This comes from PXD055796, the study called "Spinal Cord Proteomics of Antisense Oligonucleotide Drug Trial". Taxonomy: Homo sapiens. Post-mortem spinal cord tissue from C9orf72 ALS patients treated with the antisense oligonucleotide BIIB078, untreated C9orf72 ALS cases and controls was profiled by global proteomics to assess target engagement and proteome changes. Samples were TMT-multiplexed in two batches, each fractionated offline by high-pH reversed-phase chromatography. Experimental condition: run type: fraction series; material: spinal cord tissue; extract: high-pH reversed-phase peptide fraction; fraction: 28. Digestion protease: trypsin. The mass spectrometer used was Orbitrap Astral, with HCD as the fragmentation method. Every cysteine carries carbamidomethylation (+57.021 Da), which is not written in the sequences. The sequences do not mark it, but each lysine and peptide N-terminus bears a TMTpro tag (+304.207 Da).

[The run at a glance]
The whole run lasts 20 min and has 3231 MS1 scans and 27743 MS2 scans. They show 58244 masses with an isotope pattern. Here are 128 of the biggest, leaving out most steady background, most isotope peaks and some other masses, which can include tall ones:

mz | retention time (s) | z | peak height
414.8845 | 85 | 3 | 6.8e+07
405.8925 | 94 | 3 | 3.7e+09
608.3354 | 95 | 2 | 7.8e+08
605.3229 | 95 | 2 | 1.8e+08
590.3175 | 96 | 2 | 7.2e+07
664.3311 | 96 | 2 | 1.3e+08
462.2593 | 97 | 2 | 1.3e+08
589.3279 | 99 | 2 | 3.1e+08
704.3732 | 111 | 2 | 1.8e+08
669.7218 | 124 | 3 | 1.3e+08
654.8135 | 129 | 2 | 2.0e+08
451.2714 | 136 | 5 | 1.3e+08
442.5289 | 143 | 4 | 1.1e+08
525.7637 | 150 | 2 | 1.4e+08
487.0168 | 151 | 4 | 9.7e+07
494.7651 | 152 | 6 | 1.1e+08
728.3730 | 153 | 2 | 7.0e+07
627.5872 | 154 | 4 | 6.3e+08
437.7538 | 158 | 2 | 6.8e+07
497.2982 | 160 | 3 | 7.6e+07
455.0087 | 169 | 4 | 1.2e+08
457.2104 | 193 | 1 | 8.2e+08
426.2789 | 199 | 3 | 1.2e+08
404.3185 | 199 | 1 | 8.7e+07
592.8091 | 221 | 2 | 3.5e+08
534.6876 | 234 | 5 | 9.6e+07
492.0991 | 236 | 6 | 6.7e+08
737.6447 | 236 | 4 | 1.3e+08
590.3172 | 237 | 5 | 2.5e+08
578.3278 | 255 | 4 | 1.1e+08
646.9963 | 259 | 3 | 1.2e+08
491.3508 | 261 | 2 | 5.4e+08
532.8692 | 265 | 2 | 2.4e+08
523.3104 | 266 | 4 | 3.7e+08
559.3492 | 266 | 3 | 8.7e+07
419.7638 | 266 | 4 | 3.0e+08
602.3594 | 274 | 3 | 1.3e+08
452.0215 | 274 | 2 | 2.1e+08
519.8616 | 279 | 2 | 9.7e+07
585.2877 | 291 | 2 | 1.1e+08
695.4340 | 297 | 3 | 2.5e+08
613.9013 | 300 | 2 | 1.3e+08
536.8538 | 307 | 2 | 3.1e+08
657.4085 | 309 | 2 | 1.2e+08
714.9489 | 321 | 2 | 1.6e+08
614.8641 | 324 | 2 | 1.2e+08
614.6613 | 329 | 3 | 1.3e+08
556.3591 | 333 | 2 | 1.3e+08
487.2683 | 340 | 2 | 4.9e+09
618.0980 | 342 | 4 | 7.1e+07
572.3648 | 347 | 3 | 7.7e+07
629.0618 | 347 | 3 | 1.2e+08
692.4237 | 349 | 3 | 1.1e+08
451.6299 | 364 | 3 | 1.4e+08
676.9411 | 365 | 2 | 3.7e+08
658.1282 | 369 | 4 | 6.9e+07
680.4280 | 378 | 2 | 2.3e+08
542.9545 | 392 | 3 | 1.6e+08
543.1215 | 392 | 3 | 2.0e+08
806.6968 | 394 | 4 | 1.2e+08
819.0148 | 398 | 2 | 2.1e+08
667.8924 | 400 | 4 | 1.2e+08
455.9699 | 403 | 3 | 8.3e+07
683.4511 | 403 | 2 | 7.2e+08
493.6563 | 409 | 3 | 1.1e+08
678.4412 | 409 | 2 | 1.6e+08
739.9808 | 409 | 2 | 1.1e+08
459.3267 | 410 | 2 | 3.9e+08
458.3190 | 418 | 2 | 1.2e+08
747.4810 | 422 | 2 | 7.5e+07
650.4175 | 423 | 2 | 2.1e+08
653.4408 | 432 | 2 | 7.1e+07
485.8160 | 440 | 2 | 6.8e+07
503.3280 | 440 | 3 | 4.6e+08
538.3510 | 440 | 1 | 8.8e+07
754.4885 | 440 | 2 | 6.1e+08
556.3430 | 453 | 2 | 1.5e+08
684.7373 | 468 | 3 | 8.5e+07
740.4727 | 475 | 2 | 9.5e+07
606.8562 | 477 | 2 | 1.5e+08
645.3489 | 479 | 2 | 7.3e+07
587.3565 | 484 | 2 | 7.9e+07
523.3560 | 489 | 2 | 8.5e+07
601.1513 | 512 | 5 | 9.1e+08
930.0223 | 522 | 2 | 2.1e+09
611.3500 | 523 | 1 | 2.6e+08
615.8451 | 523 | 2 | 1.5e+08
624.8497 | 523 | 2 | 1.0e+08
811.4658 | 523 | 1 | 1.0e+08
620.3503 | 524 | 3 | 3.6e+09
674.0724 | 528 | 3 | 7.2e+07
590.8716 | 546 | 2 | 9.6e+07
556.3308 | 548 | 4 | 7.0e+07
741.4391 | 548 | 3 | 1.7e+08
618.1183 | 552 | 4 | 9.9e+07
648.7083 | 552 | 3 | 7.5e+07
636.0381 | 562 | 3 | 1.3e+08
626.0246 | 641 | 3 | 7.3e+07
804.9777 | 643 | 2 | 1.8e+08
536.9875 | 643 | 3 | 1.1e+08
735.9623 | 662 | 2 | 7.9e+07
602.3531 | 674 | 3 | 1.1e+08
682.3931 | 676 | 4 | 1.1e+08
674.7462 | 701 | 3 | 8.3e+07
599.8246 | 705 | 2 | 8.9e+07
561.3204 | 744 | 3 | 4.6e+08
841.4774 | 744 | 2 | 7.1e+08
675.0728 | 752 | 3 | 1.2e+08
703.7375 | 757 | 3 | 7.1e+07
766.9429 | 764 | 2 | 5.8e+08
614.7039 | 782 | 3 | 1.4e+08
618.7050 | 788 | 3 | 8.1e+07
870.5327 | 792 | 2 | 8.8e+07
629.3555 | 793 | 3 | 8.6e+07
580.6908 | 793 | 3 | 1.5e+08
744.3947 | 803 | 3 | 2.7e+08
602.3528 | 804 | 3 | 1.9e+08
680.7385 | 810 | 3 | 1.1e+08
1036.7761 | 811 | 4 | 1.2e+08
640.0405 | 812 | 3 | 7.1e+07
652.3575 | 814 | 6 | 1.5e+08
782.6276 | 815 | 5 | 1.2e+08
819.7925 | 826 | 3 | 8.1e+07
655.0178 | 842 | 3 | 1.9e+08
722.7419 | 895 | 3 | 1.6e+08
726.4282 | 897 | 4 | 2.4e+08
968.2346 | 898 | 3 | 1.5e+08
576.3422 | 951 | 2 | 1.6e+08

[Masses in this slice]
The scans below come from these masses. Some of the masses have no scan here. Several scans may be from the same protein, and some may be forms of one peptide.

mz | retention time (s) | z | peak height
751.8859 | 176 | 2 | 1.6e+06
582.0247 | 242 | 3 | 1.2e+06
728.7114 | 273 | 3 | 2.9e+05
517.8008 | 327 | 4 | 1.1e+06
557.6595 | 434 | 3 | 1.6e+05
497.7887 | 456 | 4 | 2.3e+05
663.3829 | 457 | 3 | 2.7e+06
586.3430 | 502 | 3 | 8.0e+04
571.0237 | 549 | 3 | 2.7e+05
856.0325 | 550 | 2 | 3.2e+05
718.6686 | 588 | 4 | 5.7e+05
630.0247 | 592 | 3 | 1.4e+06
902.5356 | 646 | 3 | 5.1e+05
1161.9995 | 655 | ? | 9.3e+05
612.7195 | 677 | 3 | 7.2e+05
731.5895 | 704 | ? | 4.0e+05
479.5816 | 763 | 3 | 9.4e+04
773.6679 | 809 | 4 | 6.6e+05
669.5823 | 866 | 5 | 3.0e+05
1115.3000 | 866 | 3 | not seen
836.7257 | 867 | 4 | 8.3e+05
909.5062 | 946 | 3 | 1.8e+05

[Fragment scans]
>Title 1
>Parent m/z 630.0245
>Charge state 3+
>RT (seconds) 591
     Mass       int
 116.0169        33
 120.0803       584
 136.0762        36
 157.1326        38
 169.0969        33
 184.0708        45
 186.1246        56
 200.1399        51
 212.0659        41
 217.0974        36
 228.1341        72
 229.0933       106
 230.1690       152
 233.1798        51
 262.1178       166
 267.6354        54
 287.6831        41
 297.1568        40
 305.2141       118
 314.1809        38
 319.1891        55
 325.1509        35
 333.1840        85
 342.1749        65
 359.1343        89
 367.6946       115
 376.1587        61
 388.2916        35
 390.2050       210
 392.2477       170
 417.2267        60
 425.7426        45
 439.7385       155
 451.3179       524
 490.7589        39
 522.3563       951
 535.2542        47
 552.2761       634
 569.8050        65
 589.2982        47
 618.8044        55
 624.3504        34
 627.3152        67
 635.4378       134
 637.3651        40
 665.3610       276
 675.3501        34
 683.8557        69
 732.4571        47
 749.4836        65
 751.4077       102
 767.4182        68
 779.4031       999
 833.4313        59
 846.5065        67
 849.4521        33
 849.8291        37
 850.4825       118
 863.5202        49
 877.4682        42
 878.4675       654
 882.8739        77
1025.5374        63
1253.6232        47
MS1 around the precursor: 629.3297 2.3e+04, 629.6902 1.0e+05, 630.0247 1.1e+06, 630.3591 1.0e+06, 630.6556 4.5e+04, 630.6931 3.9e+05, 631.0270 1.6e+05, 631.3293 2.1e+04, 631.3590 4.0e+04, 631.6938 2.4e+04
Match: SCLNVFNNLAK, probability 99%
Explained peaks:
- 120.0803: F immonium
- 200.1399: int LN-CO
- 228.1341: int LN
- 229.0933: int NN
- 262.1178: int FN
- 305.2141: tag ion
- 342.1749: int NNL
- 376.1587: int FNN
- 392.2477: b1
- 451.3179: y1
- 522.3563: y2
- 552.2761: b2
- 624.3504: parent-NH3+++
- 635.4378: y3
- 637.3651: a3
- 665.3610: b3
- 732.4571: y4-NH3
- 749.4836: y4
- 751.4077: a4
- 779.4031: b4
- 846.5065: y5-NH3
- 863.5202: y5
- 878.4675: b5
- 1025.5374: b6
- 1253.6232: b8

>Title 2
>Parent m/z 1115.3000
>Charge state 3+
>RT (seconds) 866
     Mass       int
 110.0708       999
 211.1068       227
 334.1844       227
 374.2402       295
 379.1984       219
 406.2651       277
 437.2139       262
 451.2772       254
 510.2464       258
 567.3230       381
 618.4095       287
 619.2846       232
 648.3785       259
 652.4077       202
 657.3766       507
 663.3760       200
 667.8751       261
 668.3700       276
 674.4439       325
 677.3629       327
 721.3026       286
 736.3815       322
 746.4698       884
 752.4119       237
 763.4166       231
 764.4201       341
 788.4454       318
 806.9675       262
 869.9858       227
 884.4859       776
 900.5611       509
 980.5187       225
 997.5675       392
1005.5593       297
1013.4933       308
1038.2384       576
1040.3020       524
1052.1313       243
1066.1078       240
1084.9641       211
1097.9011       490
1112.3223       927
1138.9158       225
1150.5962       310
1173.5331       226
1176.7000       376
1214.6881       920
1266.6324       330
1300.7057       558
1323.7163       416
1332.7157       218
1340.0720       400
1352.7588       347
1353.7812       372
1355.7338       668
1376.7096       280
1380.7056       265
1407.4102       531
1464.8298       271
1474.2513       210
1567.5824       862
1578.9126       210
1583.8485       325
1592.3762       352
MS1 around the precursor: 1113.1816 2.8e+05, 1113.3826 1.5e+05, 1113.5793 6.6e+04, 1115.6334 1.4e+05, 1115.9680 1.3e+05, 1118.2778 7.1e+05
Match: TVIQPGIYHPDIQLLHPINLEFLVNR, probability 90%
Explained peaks:
- 110.0708: H immonium
- 406.2651: b1
- 618.4095: b3
- 648.3785: y5
- 657.3766: b9++
- 667.8751: y11-NH3++
- 746.4698: b4
- 763.4166: b11++
- 900.5611: b6
- 1176.7000: b8
- 1214.6881: y10
- 1464.8298: y12

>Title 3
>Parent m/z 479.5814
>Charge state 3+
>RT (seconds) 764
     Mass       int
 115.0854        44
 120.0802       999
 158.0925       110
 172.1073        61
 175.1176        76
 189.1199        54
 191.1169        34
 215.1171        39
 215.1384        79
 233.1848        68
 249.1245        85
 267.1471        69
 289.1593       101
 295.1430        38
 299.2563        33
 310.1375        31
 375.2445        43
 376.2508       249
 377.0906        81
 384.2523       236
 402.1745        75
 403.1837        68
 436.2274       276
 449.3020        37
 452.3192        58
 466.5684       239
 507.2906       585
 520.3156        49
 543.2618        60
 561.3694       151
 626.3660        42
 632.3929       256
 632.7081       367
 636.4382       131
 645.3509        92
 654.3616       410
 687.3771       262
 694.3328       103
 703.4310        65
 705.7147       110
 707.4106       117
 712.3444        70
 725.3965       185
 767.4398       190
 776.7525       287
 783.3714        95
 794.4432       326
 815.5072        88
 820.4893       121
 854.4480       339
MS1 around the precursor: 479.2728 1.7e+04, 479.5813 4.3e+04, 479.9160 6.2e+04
Match: AMFAEFFGGR, probability 99%
Explained peaks:
- 120.0802: F immonium
- 158.0925: y1-NH3
- 175.1176: y1
- 215.1171: y2-NH3
- 267.1471: int FF-CO
- 289.1593: y3
- 295.1430: int FF
- 376.2508: b1
- 436.2274: y4
- 507.2906: b2
- 626.3660: a3
- 654.3616: b3
- 694.3328: y6-H2O
- 712.3444: y6
- 725.3965: b4
- 783.3714: y7
- 854.4480: b5

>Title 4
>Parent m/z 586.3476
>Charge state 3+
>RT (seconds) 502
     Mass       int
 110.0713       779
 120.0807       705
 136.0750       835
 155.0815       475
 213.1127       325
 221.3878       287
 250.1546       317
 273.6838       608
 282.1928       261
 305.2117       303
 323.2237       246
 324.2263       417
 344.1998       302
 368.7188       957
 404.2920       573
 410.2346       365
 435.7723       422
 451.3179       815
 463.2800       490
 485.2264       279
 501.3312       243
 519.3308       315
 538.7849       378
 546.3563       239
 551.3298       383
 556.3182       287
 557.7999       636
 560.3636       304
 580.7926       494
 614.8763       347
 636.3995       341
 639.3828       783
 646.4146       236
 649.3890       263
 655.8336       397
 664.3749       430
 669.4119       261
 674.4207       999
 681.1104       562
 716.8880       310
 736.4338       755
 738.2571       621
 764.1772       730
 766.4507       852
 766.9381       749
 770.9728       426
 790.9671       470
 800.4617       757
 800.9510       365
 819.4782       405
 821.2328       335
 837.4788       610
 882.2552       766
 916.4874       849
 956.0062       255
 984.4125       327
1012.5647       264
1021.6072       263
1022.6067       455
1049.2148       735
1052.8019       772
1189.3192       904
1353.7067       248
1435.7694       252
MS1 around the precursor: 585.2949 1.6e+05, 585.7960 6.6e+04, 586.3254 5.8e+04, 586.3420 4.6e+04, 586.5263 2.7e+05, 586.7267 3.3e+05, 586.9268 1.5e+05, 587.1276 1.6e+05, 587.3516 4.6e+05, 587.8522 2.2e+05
Match: LQQYIAPGMK, probability 99%
Explained peaks:
- 136.0750: Y immonium
- 305.2117: tag ion
- 368.7188: y4++
- 451.3179: y1
- 546.3563: b2
- 639.3828: y3
- 646.4146: a3
- 674.4207: b3
- 736.4338: y4
- 819.4782: b4-H2O
- 837.4788: b4
- 1021.6072: b6

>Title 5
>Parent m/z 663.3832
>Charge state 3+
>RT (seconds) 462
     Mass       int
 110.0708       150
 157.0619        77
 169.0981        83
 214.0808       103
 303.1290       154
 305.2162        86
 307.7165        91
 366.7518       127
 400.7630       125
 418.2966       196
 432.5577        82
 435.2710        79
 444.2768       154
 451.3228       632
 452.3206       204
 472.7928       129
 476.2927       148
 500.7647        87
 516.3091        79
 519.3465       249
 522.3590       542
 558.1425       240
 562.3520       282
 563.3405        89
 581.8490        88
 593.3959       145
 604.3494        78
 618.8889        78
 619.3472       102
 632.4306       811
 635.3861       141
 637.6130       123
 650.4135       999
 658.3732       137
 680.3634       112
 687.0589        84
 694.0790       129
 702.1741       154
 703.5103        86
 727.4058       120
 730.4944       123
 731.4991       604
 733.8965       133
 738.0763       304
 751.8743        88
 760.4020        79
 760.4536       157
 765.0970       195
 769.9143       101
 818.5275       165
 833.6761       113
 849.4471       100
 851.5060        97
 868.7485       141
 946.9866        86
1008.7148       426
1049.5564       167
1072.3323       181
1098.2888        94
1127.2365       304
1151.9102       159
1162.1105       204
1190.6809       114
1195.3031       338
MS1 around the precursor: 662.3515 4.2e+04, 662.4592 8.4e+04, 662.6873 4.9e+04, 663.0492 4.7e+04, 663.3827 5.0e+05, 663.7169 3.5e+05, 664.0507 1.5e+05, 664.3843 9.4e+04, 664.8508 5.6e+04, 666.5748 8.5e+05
Match: ITLVSSGSGTMGAAK, probability 99%
Explained peaks:
- 303.1290: int GSGT
- 305.2162: tag ion
- 418.2966: b1
- 451.3228: y1
- 519.3465: b2
- 522.3590: y2
- 593.3959: y3
- 632.4306: b3
- 650.4135: y4
- 731.4991: b4
- 818.5275: b5

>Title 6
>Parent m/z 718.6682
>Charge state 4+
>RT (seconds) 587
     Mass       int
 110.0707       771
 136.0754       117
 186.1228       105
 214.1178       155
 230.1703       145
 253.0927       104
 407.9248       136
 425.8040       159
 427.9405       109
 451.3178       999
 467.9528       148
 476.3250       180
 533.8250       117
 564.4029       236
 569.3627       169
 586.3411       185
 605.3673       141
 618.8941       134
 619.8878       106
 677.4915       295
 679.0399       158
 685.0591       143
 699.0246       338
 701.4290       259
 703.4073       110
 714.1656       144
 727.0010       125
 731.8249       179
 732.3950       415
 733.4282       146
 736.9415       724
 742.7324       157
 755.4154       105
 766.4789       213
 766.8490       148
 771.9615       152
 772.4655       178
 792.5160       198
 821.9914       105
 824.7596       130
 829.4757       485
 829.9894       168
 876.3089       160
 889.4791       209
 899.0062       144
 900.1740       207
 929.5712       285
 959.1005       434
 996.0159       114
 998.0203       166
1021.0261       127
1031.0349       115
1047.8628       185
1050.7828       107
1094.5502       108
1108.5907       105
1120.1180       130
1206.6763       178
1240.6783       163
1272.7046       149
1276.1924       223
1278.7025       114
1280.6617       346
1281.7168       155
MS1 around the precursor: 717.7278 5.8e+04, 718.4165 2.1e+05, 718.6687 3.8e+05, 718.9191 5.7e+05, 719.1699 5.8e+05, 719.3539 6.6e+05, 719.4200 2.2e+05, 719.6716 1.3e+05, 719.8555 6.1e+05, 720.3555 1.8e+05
Match: KLTWTYAANVGEHDLLK, probability 99%
Explained peaks:
- 110.0707: H immonium
- 136.0754: Y immonium
- 186.1228: int NV-CO
- 214.1178: int NV
- 253.0927: int HD
- 425.8040: b2++
- 451.3178: y1
- 476.3250: b3++
- 564.4029: y2
- 569.3627: b4++
- 619.8878: b5++
- 677.4915: y3
- 701.4290: b6++
- 714.1656: parent-H2O++++
- 732.3950: b14+++
- 736.9415: b7++
- 772.4655: b8++
- 792.5160: y4
- 829.4757: b9++
- 899.0062: b11-NH3++
- 929.5712: y5

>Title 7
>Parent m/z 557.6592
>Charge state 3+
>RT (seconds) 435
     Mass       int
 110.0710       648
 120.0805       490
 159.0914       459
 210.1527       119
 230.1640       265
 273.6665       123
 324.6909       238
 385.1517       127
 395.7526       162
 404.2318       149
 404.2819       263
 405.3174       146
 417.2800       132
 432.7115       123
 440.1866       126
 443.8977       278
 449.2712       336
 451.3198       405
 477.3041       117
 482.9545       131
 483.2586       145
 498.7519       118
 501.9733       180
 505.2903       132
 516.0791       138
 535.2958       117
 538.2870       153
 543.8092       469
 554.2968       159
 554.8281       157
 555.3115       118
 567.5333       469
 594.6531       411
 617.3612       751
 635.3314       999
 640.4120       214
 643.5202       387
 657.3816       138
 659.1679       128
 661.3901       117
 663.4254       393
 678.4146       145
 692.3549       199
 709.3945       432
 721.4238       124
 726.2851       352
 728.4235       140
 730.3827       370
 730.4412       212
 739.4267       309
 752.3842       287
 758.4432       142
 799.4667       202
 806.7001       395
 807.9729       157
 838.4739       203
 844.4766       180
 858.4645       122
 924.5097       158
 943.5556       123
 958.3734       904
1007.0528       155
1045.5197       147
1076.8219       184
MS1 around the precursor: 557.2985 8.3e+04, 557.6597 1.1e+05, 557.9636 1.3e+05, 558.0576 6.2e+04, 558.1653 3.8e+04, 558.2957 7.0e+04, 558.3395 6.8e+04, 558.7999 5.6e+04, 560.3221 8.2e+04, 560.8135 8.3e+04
Match: GSPAINVAVHVFR, probability 99%
Explained peaks:
- 110.0710: H immonium
- 120.0805: F immonium
- 404.2318: y3-NH3
- 449.2712: b2
- 617.3612: b4
- 657.3816: y5
- 728.4235: y6
- 730.4412: b5
- 844.4766: b6
- 924.5097: y8-NH3
- 943.5556: b7

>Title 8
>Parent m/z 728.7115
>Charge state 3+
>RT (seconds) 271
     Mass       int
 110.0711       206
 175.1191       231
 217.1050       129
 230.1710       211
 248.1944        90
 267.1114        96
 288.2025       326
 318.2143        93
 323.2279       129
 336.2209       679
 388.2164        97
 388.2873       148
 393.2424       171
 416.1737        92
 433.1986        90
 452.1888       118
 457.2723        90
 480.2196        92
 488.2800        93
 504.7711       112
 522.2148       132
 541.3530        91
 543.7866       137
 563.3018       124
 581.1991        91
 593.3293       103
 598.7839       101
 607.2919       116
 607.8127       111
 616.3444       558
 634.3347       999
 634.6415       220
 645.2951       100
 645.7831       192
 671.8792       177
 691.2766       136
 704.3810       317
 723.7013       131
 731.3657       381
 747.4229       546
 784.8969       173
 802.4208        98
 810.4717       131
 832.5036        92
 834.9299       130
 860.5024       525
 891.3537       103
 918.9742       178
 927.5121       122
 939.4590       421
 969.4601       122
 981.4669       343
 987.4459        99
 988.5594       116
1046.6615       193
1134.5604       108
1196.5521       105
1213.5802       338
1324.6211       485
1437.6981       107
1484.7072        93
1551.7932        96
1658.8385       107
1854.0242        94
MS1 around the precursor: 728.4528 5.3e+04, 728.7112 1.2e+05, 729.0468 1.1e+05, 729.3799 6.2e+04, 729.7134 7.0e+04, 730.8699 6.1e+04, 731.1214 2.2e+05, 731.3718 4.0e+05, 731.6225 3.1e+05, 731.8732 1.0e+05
Match: AEELIQQEHADQAEIR, probability 99%
Explained peaks:
- 110.0711: H immonium
- 175.1191: y1
- 288.2025: y2
- 452.1888: int HADQ
- 488.2800: y4
- 598.7839: y10++
- 616.3444: y5
- 634.3347: b3
- 731.3657: y6
- 747.4229: b4
- 784.8969: b11++
- 832.5036: a5
- 860.5024: b5
- 939.4590: y8
- 988.5594: b6
- 1196.5521: y10
- 1324.6211: y11
- 1437.6981: y12

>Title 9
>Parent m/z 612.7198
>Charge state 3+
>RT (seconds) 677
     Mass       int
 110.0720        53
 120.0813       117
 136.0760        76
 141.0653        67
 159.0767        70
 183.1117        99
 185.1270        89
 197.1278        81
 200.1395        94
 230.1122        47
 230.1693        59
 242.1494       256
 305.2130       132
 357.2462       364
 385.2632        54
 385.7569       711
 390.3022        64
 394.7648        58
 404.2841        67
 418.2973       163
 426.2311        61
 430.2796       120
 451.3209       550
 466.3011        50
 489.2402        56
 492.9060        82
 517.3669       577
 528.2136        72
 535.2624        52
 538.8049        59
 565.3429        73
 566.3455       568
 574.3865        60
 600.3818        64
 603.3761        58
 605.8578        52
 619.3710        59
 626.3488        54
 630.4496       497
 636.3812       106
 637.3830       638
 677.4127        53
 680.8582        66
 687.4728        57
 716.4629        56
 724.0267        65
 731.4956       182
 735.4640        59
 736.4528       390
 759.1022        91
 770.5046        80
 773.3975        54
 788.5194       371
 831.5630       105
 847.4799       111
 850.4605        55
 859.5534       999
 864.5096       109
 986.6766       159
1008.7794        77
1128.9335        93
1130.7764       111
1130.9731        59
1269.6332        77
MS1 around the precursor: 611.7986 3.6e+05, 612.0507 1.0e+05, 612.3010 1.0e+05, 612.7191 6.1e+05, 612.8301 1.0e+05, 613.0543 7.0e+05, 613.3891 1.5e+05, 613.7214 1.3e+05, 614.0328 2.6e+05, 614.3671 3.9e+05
Match: LVLTGAIQVADK, probability 99%
Explained peaks:
- 141.0653: int TG-H2O
- 159.0767: int TG
- 185.1270: int AI
- 230.1122: int TGA
- 242.1494: int IQ
- 305.2130: tag ion
- 390.3022: a1
- 418.2973: b1
- 451.3209: y1
- 517.3669: b2
- 566.3455: y2
- 619.3710: y3-H2O
- 630.4496: b3
- 637.3830: y3
- 731.4956: b4
- 736.4528: y4
- 770.5046: b5-H2O
- 788.5194: b5
- 831.5630: a6
- 847.4799: y5-NH3
- 859.5534: b6
- 864.5096: y5

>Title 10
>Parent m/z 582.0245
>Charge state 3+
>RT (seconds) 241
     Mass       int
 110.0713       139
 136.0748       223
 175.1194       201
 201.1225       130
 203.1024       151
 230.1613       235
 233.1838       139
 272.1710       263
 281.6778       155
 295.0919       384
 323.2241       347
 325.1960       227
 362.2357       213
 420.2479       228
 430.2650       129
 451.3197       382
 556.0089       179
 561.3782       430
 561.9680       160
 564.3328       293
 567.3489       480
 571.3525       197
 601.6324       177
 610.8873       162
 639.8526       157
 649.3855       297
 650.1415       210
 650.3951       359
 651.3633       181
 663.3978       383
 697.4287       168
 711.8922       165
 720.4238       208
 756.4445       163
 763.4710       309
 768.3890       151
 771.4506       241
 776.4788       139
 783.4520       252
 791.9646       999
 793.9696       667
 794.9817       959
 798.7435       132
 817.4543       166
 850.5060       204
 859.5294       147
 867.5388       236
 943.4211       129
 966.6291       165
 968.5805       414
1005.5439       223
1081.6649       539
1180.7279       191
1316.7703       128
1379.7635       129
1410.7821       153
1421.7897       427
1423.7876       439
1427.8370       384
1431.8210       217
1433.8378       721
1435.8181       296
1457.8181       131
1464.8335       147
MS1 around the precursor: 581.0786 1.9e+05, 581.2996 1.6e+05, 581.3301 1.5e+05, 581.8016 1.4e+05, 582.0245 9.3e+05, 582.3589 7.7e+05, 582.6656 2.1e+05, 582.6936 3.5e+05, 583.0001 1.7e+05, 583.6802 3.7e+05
Match: GTTVLTYKPR, probability 99%
Explained peaks:
- 136.0748: Y immonium
- 175.1194: y1
- 272.1710: y2
- 362.2357: b1
- 564.3328: b3
- 663.3978: b4
- 776.4788: b5
- 850.5060: y4-NH3
- 859.5294: b6-H2O
- 867.5388: y4
- 968.5805: y5
- 1081.6649: y6
- 1180.7279: y7

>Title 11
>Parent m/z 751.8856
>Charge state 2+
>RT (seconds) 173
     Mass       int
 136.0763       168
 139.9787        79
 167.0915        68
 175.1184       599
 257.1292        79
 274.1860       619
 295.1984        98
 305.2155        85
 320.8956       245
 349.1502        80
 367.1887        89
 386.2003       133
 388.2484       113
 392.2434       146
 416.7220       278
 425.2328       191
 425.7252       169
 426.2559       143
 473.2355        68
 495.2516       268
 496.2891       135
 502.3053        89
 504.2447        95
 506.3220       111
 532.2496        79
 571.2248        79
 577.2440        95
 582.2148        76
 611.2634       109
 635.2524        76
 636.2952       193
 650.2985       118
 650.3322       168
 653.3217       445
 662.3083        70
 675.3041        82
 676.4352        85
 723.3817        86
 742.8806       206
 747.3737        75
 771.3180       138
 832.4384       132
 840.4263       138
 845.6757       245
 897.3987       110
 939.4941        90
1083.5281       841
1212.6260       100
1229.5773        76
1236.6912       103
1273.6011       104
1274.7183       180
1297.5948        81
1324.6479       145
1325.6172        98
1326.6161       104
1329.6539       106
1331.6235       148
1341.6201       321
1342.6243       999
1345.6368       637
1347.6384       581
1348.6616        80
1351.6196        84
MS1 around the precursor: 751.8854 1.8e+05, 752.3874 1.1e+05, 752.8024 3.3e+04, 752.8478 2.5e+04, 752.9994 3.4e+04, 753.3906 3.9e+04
Match: DTETVYSEVR, probability 98%
Explained peaks:
- 136.0763: Y immonium
- 175.1184: y1
- 274.1860: y2
- 305.2155: tag ion
- 386.2003: y3-NH3
- 392.2434: a1
- 473.2355: y4-NH3
- 636.2952: y5-NH3
- 650.3322: b3
- 653.3217: y5
- 742.8806: parent-H2O++
- 832.4384: b5-H2O
- 1083.5281: y9
- 1229.5773: b8

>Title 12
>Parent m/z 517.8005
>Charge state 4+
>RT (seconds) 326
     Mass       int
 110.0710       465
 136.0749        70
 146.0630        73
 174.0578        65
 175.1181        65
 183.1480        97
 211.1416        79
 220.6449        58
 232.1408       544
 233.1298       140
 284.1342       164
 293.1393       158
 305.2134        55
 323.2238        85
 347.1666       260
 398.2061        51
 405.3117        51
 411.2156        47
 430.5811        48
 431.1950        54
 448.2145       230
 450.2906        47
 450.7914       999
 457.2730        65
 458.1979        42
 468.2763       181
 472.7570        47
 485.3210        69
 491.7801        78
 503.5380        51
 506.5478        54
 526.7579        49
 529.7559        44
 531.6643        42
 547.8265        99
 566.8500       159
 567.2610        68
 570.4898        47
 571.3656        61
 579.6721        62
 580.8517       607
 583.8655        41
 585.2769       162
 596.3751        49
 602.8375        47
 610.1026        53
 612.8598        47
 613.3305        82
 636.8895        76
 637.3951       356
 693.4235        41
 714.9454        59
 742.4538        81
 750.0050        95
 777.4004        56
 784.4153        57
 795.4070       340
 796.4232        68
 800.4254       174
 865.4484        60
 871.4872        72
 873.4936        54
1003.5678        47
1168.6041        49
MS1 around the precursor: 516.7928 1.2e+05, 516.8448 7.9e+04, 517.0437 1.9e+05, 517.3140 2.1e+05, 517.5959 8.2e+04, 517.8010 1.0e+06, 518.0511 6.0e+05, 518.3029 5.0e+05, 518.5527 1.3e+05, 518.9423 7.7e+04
Match: YKPYLPLHTN[+0.9840]GR, probability 99%
Explained peaks:
- 110.0710: H immonium
- 136.0749: Y immonium
- 175.1181: y1
- 183.1480: int LP-CO
- 211.1416: int LP
- 232.1408: y2
- 284.1342: y5-H2O++
- 293.1393: y5++
- 305.2134: tag ion
- 347.1666: y3
- 398.2061: y7++
- 448.2145: y4
- 450.7914: b2++
- 468.2763: b1
- 567.2610: y5-H2O
- 580.8517: b4++
- 585.2769: y5
- 637.3951: b5++
- 693.4235: int KPY
- 742.4538: b7++
- 777.4004: y7-H2O
- 795.4070: y7
- 1168.6041: y10

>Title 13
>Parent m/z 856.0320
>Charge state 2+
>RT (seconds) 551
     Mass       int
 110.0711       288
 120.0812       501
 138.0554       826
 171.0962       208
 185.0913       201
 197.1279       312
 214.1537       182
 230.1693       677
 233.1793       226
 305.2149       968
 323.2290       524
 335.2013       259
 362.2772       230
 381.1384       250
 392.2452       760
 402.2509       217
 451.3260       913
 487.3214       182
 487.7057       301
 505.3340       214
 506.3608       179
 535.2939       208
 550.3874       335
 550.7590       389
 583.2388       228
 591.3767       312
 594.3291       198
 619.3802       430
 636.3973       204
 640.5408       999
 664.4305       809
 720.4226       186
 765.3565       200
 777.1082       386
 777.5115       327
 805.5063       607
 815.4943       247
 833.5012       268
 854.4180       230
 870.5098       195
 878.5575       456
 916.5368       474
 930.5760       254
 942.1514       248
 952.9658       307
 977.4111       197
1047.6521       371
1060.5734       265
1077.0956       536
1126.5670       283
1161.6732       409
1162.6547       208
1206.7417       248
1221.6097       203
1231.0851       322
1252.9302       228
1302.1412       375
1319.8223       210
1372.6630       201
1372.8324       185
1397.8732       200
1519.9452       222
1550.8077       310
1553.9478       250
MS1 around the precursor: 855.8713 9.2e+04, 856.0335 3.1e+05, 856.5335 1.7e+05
Match: SLNTLTLNVK, probability 99%
Explained peaks:
- 305.2149: tag ion
- 392.2452: b1
- 451.3260: y1
- 487.3214: b2-H2O
- 505.3340: b2
- 550.3874: y2
- 591.3767: a3
- 619.3802: b3
- 664.4305: y3
- 720.4226: b4
- 777.5115: y4
- 805.5063: a5
- 815.4943: b5-H2O
- 833.5012: b5
- 878.5575: y5
- 916.5368: b6-H2O
- 1047.6521: b7
- 1161.6732: b8
- 1206.7417: y8
- 1319.8223: y9

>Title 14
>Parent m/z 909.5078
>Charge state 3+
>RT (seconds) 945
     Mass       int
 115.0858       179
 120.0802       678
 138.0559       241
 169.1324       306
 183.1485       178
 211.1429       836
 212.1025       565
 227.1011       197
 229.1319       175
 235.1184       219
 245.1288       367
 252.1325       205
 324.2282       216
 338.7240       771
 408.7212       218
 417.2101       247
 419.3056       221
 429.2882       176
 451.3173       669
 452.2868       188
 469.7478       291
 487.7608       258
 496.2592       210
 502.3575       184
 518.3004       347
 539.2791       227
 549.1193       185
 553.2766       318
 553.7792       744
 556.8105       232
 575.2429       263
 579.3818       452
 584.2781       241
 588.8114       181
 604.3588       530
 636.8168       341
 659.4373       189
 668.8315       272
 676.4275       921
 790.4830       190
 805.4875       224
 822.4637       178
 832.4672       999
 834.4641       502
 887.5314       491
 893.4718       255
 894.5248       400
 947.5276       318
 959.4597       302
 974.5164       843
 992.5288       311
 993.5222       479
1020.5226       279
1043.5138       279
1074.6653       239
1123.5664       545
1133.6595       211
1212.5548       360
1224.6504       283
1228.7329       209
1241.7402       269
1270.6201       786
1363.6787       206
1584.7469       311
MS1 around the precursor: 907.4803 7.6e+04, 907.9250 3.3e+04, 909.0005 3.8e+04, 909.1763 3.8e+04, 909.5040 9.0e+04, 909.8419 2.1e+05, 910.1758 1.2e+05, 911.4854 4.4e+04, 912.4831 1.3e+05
Match: DLATEGTMFPLLVFPNPQK, probability 99%
Explained peaks:
- 120.0802: F immonium
- 324.2282: int PLL
- 338.7240: y3++
- 451.3173: y1
- 579.3818: y2
- 604.3588: b3
- 676.4275: y3
- 790.4830: y4
- 834.4641: b5
- 887.5314: y5
- 974.5164: b7-H2O
- 992.5288: b7
- 1123.5664: b8
- 1133.6595: y7
- 1270.6201: b9

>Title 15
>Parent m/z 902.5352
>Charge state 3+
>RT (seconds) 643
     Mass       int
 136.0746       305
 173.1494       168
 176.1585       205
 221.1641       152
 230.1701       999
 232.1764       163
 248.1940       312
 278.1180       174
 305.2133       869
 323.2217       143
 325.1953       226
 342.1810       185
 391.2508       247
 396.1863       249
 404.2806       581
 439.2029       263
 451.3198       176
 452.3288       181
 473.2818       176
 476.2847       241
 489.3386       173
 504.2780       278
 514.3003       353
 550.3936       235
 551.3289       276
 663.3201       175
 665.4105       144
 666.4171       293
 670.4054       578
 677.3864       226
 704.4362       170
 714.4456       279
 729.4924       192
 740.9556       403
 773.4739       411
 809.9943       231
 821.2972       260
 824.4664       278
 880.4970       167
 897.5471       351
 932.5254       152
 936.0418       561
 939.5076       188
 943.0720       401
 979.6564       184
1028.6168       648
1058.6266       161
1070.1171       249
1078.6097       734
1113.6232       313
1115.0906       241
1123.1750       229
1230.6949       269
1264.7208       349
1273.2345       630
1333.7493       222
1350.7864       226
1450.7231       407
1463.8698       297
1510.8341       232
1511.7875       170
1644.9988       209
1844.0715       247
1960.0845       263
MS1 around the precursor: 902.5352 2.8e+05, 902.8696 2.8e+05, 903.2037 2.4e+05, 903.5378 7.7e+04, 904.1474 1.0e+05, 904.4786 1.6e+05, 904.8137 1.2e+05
Match: VIQQGNRPGLIYNIGIDVK, probability 90%
Explained peaks:
- 136.0746: Y immonium
- 305.2133: tag ion
- 404.2806: b1
- 451.3198: y1
- 504.2780: int LIYN
- 550.3936: y2
- 665.4105: y3
- 740.9556: b11++
- 773.4739: b4
- 936.0418: b14++
- 1070.1171: b17-NH3++
- 1078.6097: b17++
- 1350.7864: b10-NH3
- 1463.8698: b11-NH3

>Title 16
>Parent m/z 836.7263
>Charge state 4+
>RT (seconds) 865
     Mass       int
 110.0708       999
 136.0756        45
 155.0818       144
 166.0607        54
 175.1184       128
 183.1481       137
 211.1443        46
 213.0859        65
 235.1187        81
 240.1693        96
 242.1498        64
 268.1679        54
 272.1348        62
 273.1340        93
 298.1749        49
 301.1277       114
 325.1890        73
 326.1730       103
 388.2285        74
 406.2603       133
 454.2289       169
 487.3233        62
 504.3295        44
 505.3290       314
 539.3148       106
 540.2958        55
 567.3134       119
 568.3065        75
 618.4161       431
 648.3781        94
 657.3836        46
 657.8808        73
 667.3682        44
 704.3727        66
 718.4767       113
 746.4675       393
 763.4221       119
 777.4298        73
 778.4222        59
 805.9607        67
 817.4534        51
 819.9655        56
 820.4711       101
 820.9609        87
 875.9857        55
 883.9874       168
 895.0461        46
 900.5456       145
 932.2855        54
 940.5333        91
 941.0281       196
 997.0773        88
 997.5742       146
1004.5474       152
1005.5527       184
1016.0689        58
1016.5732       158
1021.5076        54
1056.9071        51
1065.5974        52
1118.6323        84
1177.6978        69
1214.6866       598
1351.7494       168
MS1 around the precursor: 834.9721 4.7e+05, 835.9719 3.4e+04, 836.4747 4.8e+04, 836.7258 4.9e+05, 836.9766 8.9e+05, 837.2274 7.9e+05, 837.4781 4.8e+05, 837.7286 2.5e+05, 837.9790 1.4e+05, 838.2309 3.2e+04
The same neutral mass as scan 2, at another charge and at about the same time. The peaks in common include that scan's b1, b3, b4, b6, b9++, b11++, y5 and y10.
Match: TVIQPGIYHPDIQLLHPINLEFLVNR, probability 99%
Explained peaks:
- 110.0708: H immonium
- 136.0756: Y immonium
- 155.0818: int PG
- 175.1184: y1
- 183.1481: int PI-CO
- 211.1443: int PI
- 213.0859: int PD
- 235.1187: int HP
- 242.1498: int IQ
- 272.1348: y2-NH3
- 273.1340: int YH-CO
- 301.1277: int YH
- 325.1890: int PIN
- 326.1730: int PDI
- 388.2285: y3
- 406.2603: b1
- 454.2289: int PDIQ
- 487.3233: b2-H2O
- 505.3290: b2
- 567.3134: int PDIQL
- 618.4161: b3
- 648.3781: y5
- 657.3836: b9++
- 657.8808: b9++ M+1
- 667.3682: y11-H2O++
- 718.4767: a4
- 746.4675: b4
- 763.4221: b11++
- 777.4298: y6
- 819.9655: b12++
- 820.4711: b12++ M+1
- 883.9874: b13++
- 900.5456: b6
- 940.5333: b14++
- 941.0281: b14++ M+1
- 997.0773: b15++
- 997.5742: b15++ M+1
- 1004.5474: y8
- 1005.5527: y8 M+1
- 1016.0689: y17++
- 1065.5974: b16++
- 1214.6866: y10
- 1351.7494: y11

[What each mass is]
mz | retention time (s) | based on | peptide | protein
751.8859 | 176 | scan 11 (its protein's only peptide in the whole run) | DTETVYSEVR | PECAM1 (rests on one peptide)
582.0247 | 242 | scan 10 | GTTVLTYKPR | VPS13D
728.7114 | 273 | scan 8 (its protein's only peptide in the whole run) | AEELIQQEHADQAEIR | IFIT2 (or a close relative) (rests on one peptide)
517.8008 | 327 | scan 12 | YKPYLPLHTN[+0.9840]GR | VPS13C
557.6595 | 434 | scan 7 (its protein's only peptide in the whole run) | GSPAINVAVHVFR | TTR (rests on one peptide)
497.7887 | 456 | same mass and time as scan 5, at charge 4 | ITLVSSGSGTMGAAK | FLOT1
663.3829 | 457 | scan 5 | ITLVSSGSGTMGAAK | FLOT1
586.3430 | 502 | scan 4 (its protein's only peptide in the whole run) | LQQYIAPGMK | EPHB3 (rests on one peptide)
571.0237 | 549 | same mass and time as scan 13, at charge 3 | SLNTLTLNVK | FLOT1
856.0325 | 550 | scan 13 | SLNTLTLNVK | FLOT1
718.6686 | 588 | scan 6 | KLTWTYAANVGEHDLLK | VPS13C
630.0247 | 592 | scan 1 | SCLNVFNNLAK | VPS13C
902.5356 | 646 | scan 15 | VIQQGNRPGLIYNIGIDVK | VPS13D
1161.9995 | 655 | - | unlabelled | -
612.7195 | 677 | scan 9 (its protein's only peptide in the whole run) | LVLTGAIQVADK | MTM1 (rests on one peptide)
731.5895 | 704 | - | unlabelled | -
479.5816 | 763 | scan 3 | AMFAEFFGGR | DNAJB1
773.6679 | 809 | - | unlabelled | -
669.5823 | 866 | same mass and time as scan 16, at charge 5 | TVIQPGIYHPDIQLLHPINLEFLVNR | VPS13C
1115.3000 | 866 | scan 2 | TVIQPGIYHPDIQLLHPINLEFLVNR | VPS13C
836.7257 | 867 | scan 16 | TVIQPGIYHPDIQLLHPINLEFLVNR | VPS13C
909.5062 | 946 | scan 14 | DLATEGTMFPLLVFPNPQK | VPS13D

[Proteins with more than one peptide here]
- Scans 1, 2, 6, 12 and 16: 4 peptides of Intermembrane lipid transfer protein VPS13C (VPS13C, Q709C8). These scans cover residues 360-371, 1304-1329, 2394-2404 and 3019-3035 of its 3753 residues.
- Scans 5 and 13: 2 peptides of Flotillin-1 (FLOT1, O75955). These scans cover residues 42-51 and 378-392 of its 427 residues.
- Scans 10, 14 and 15: 3 peptides of Intermembrane lipid transfer protein VPS13D (VPS13D, Q5THJ4). These scans cover residues 559-577, 2493-2502 and 3367-3385 of its 4388 residues.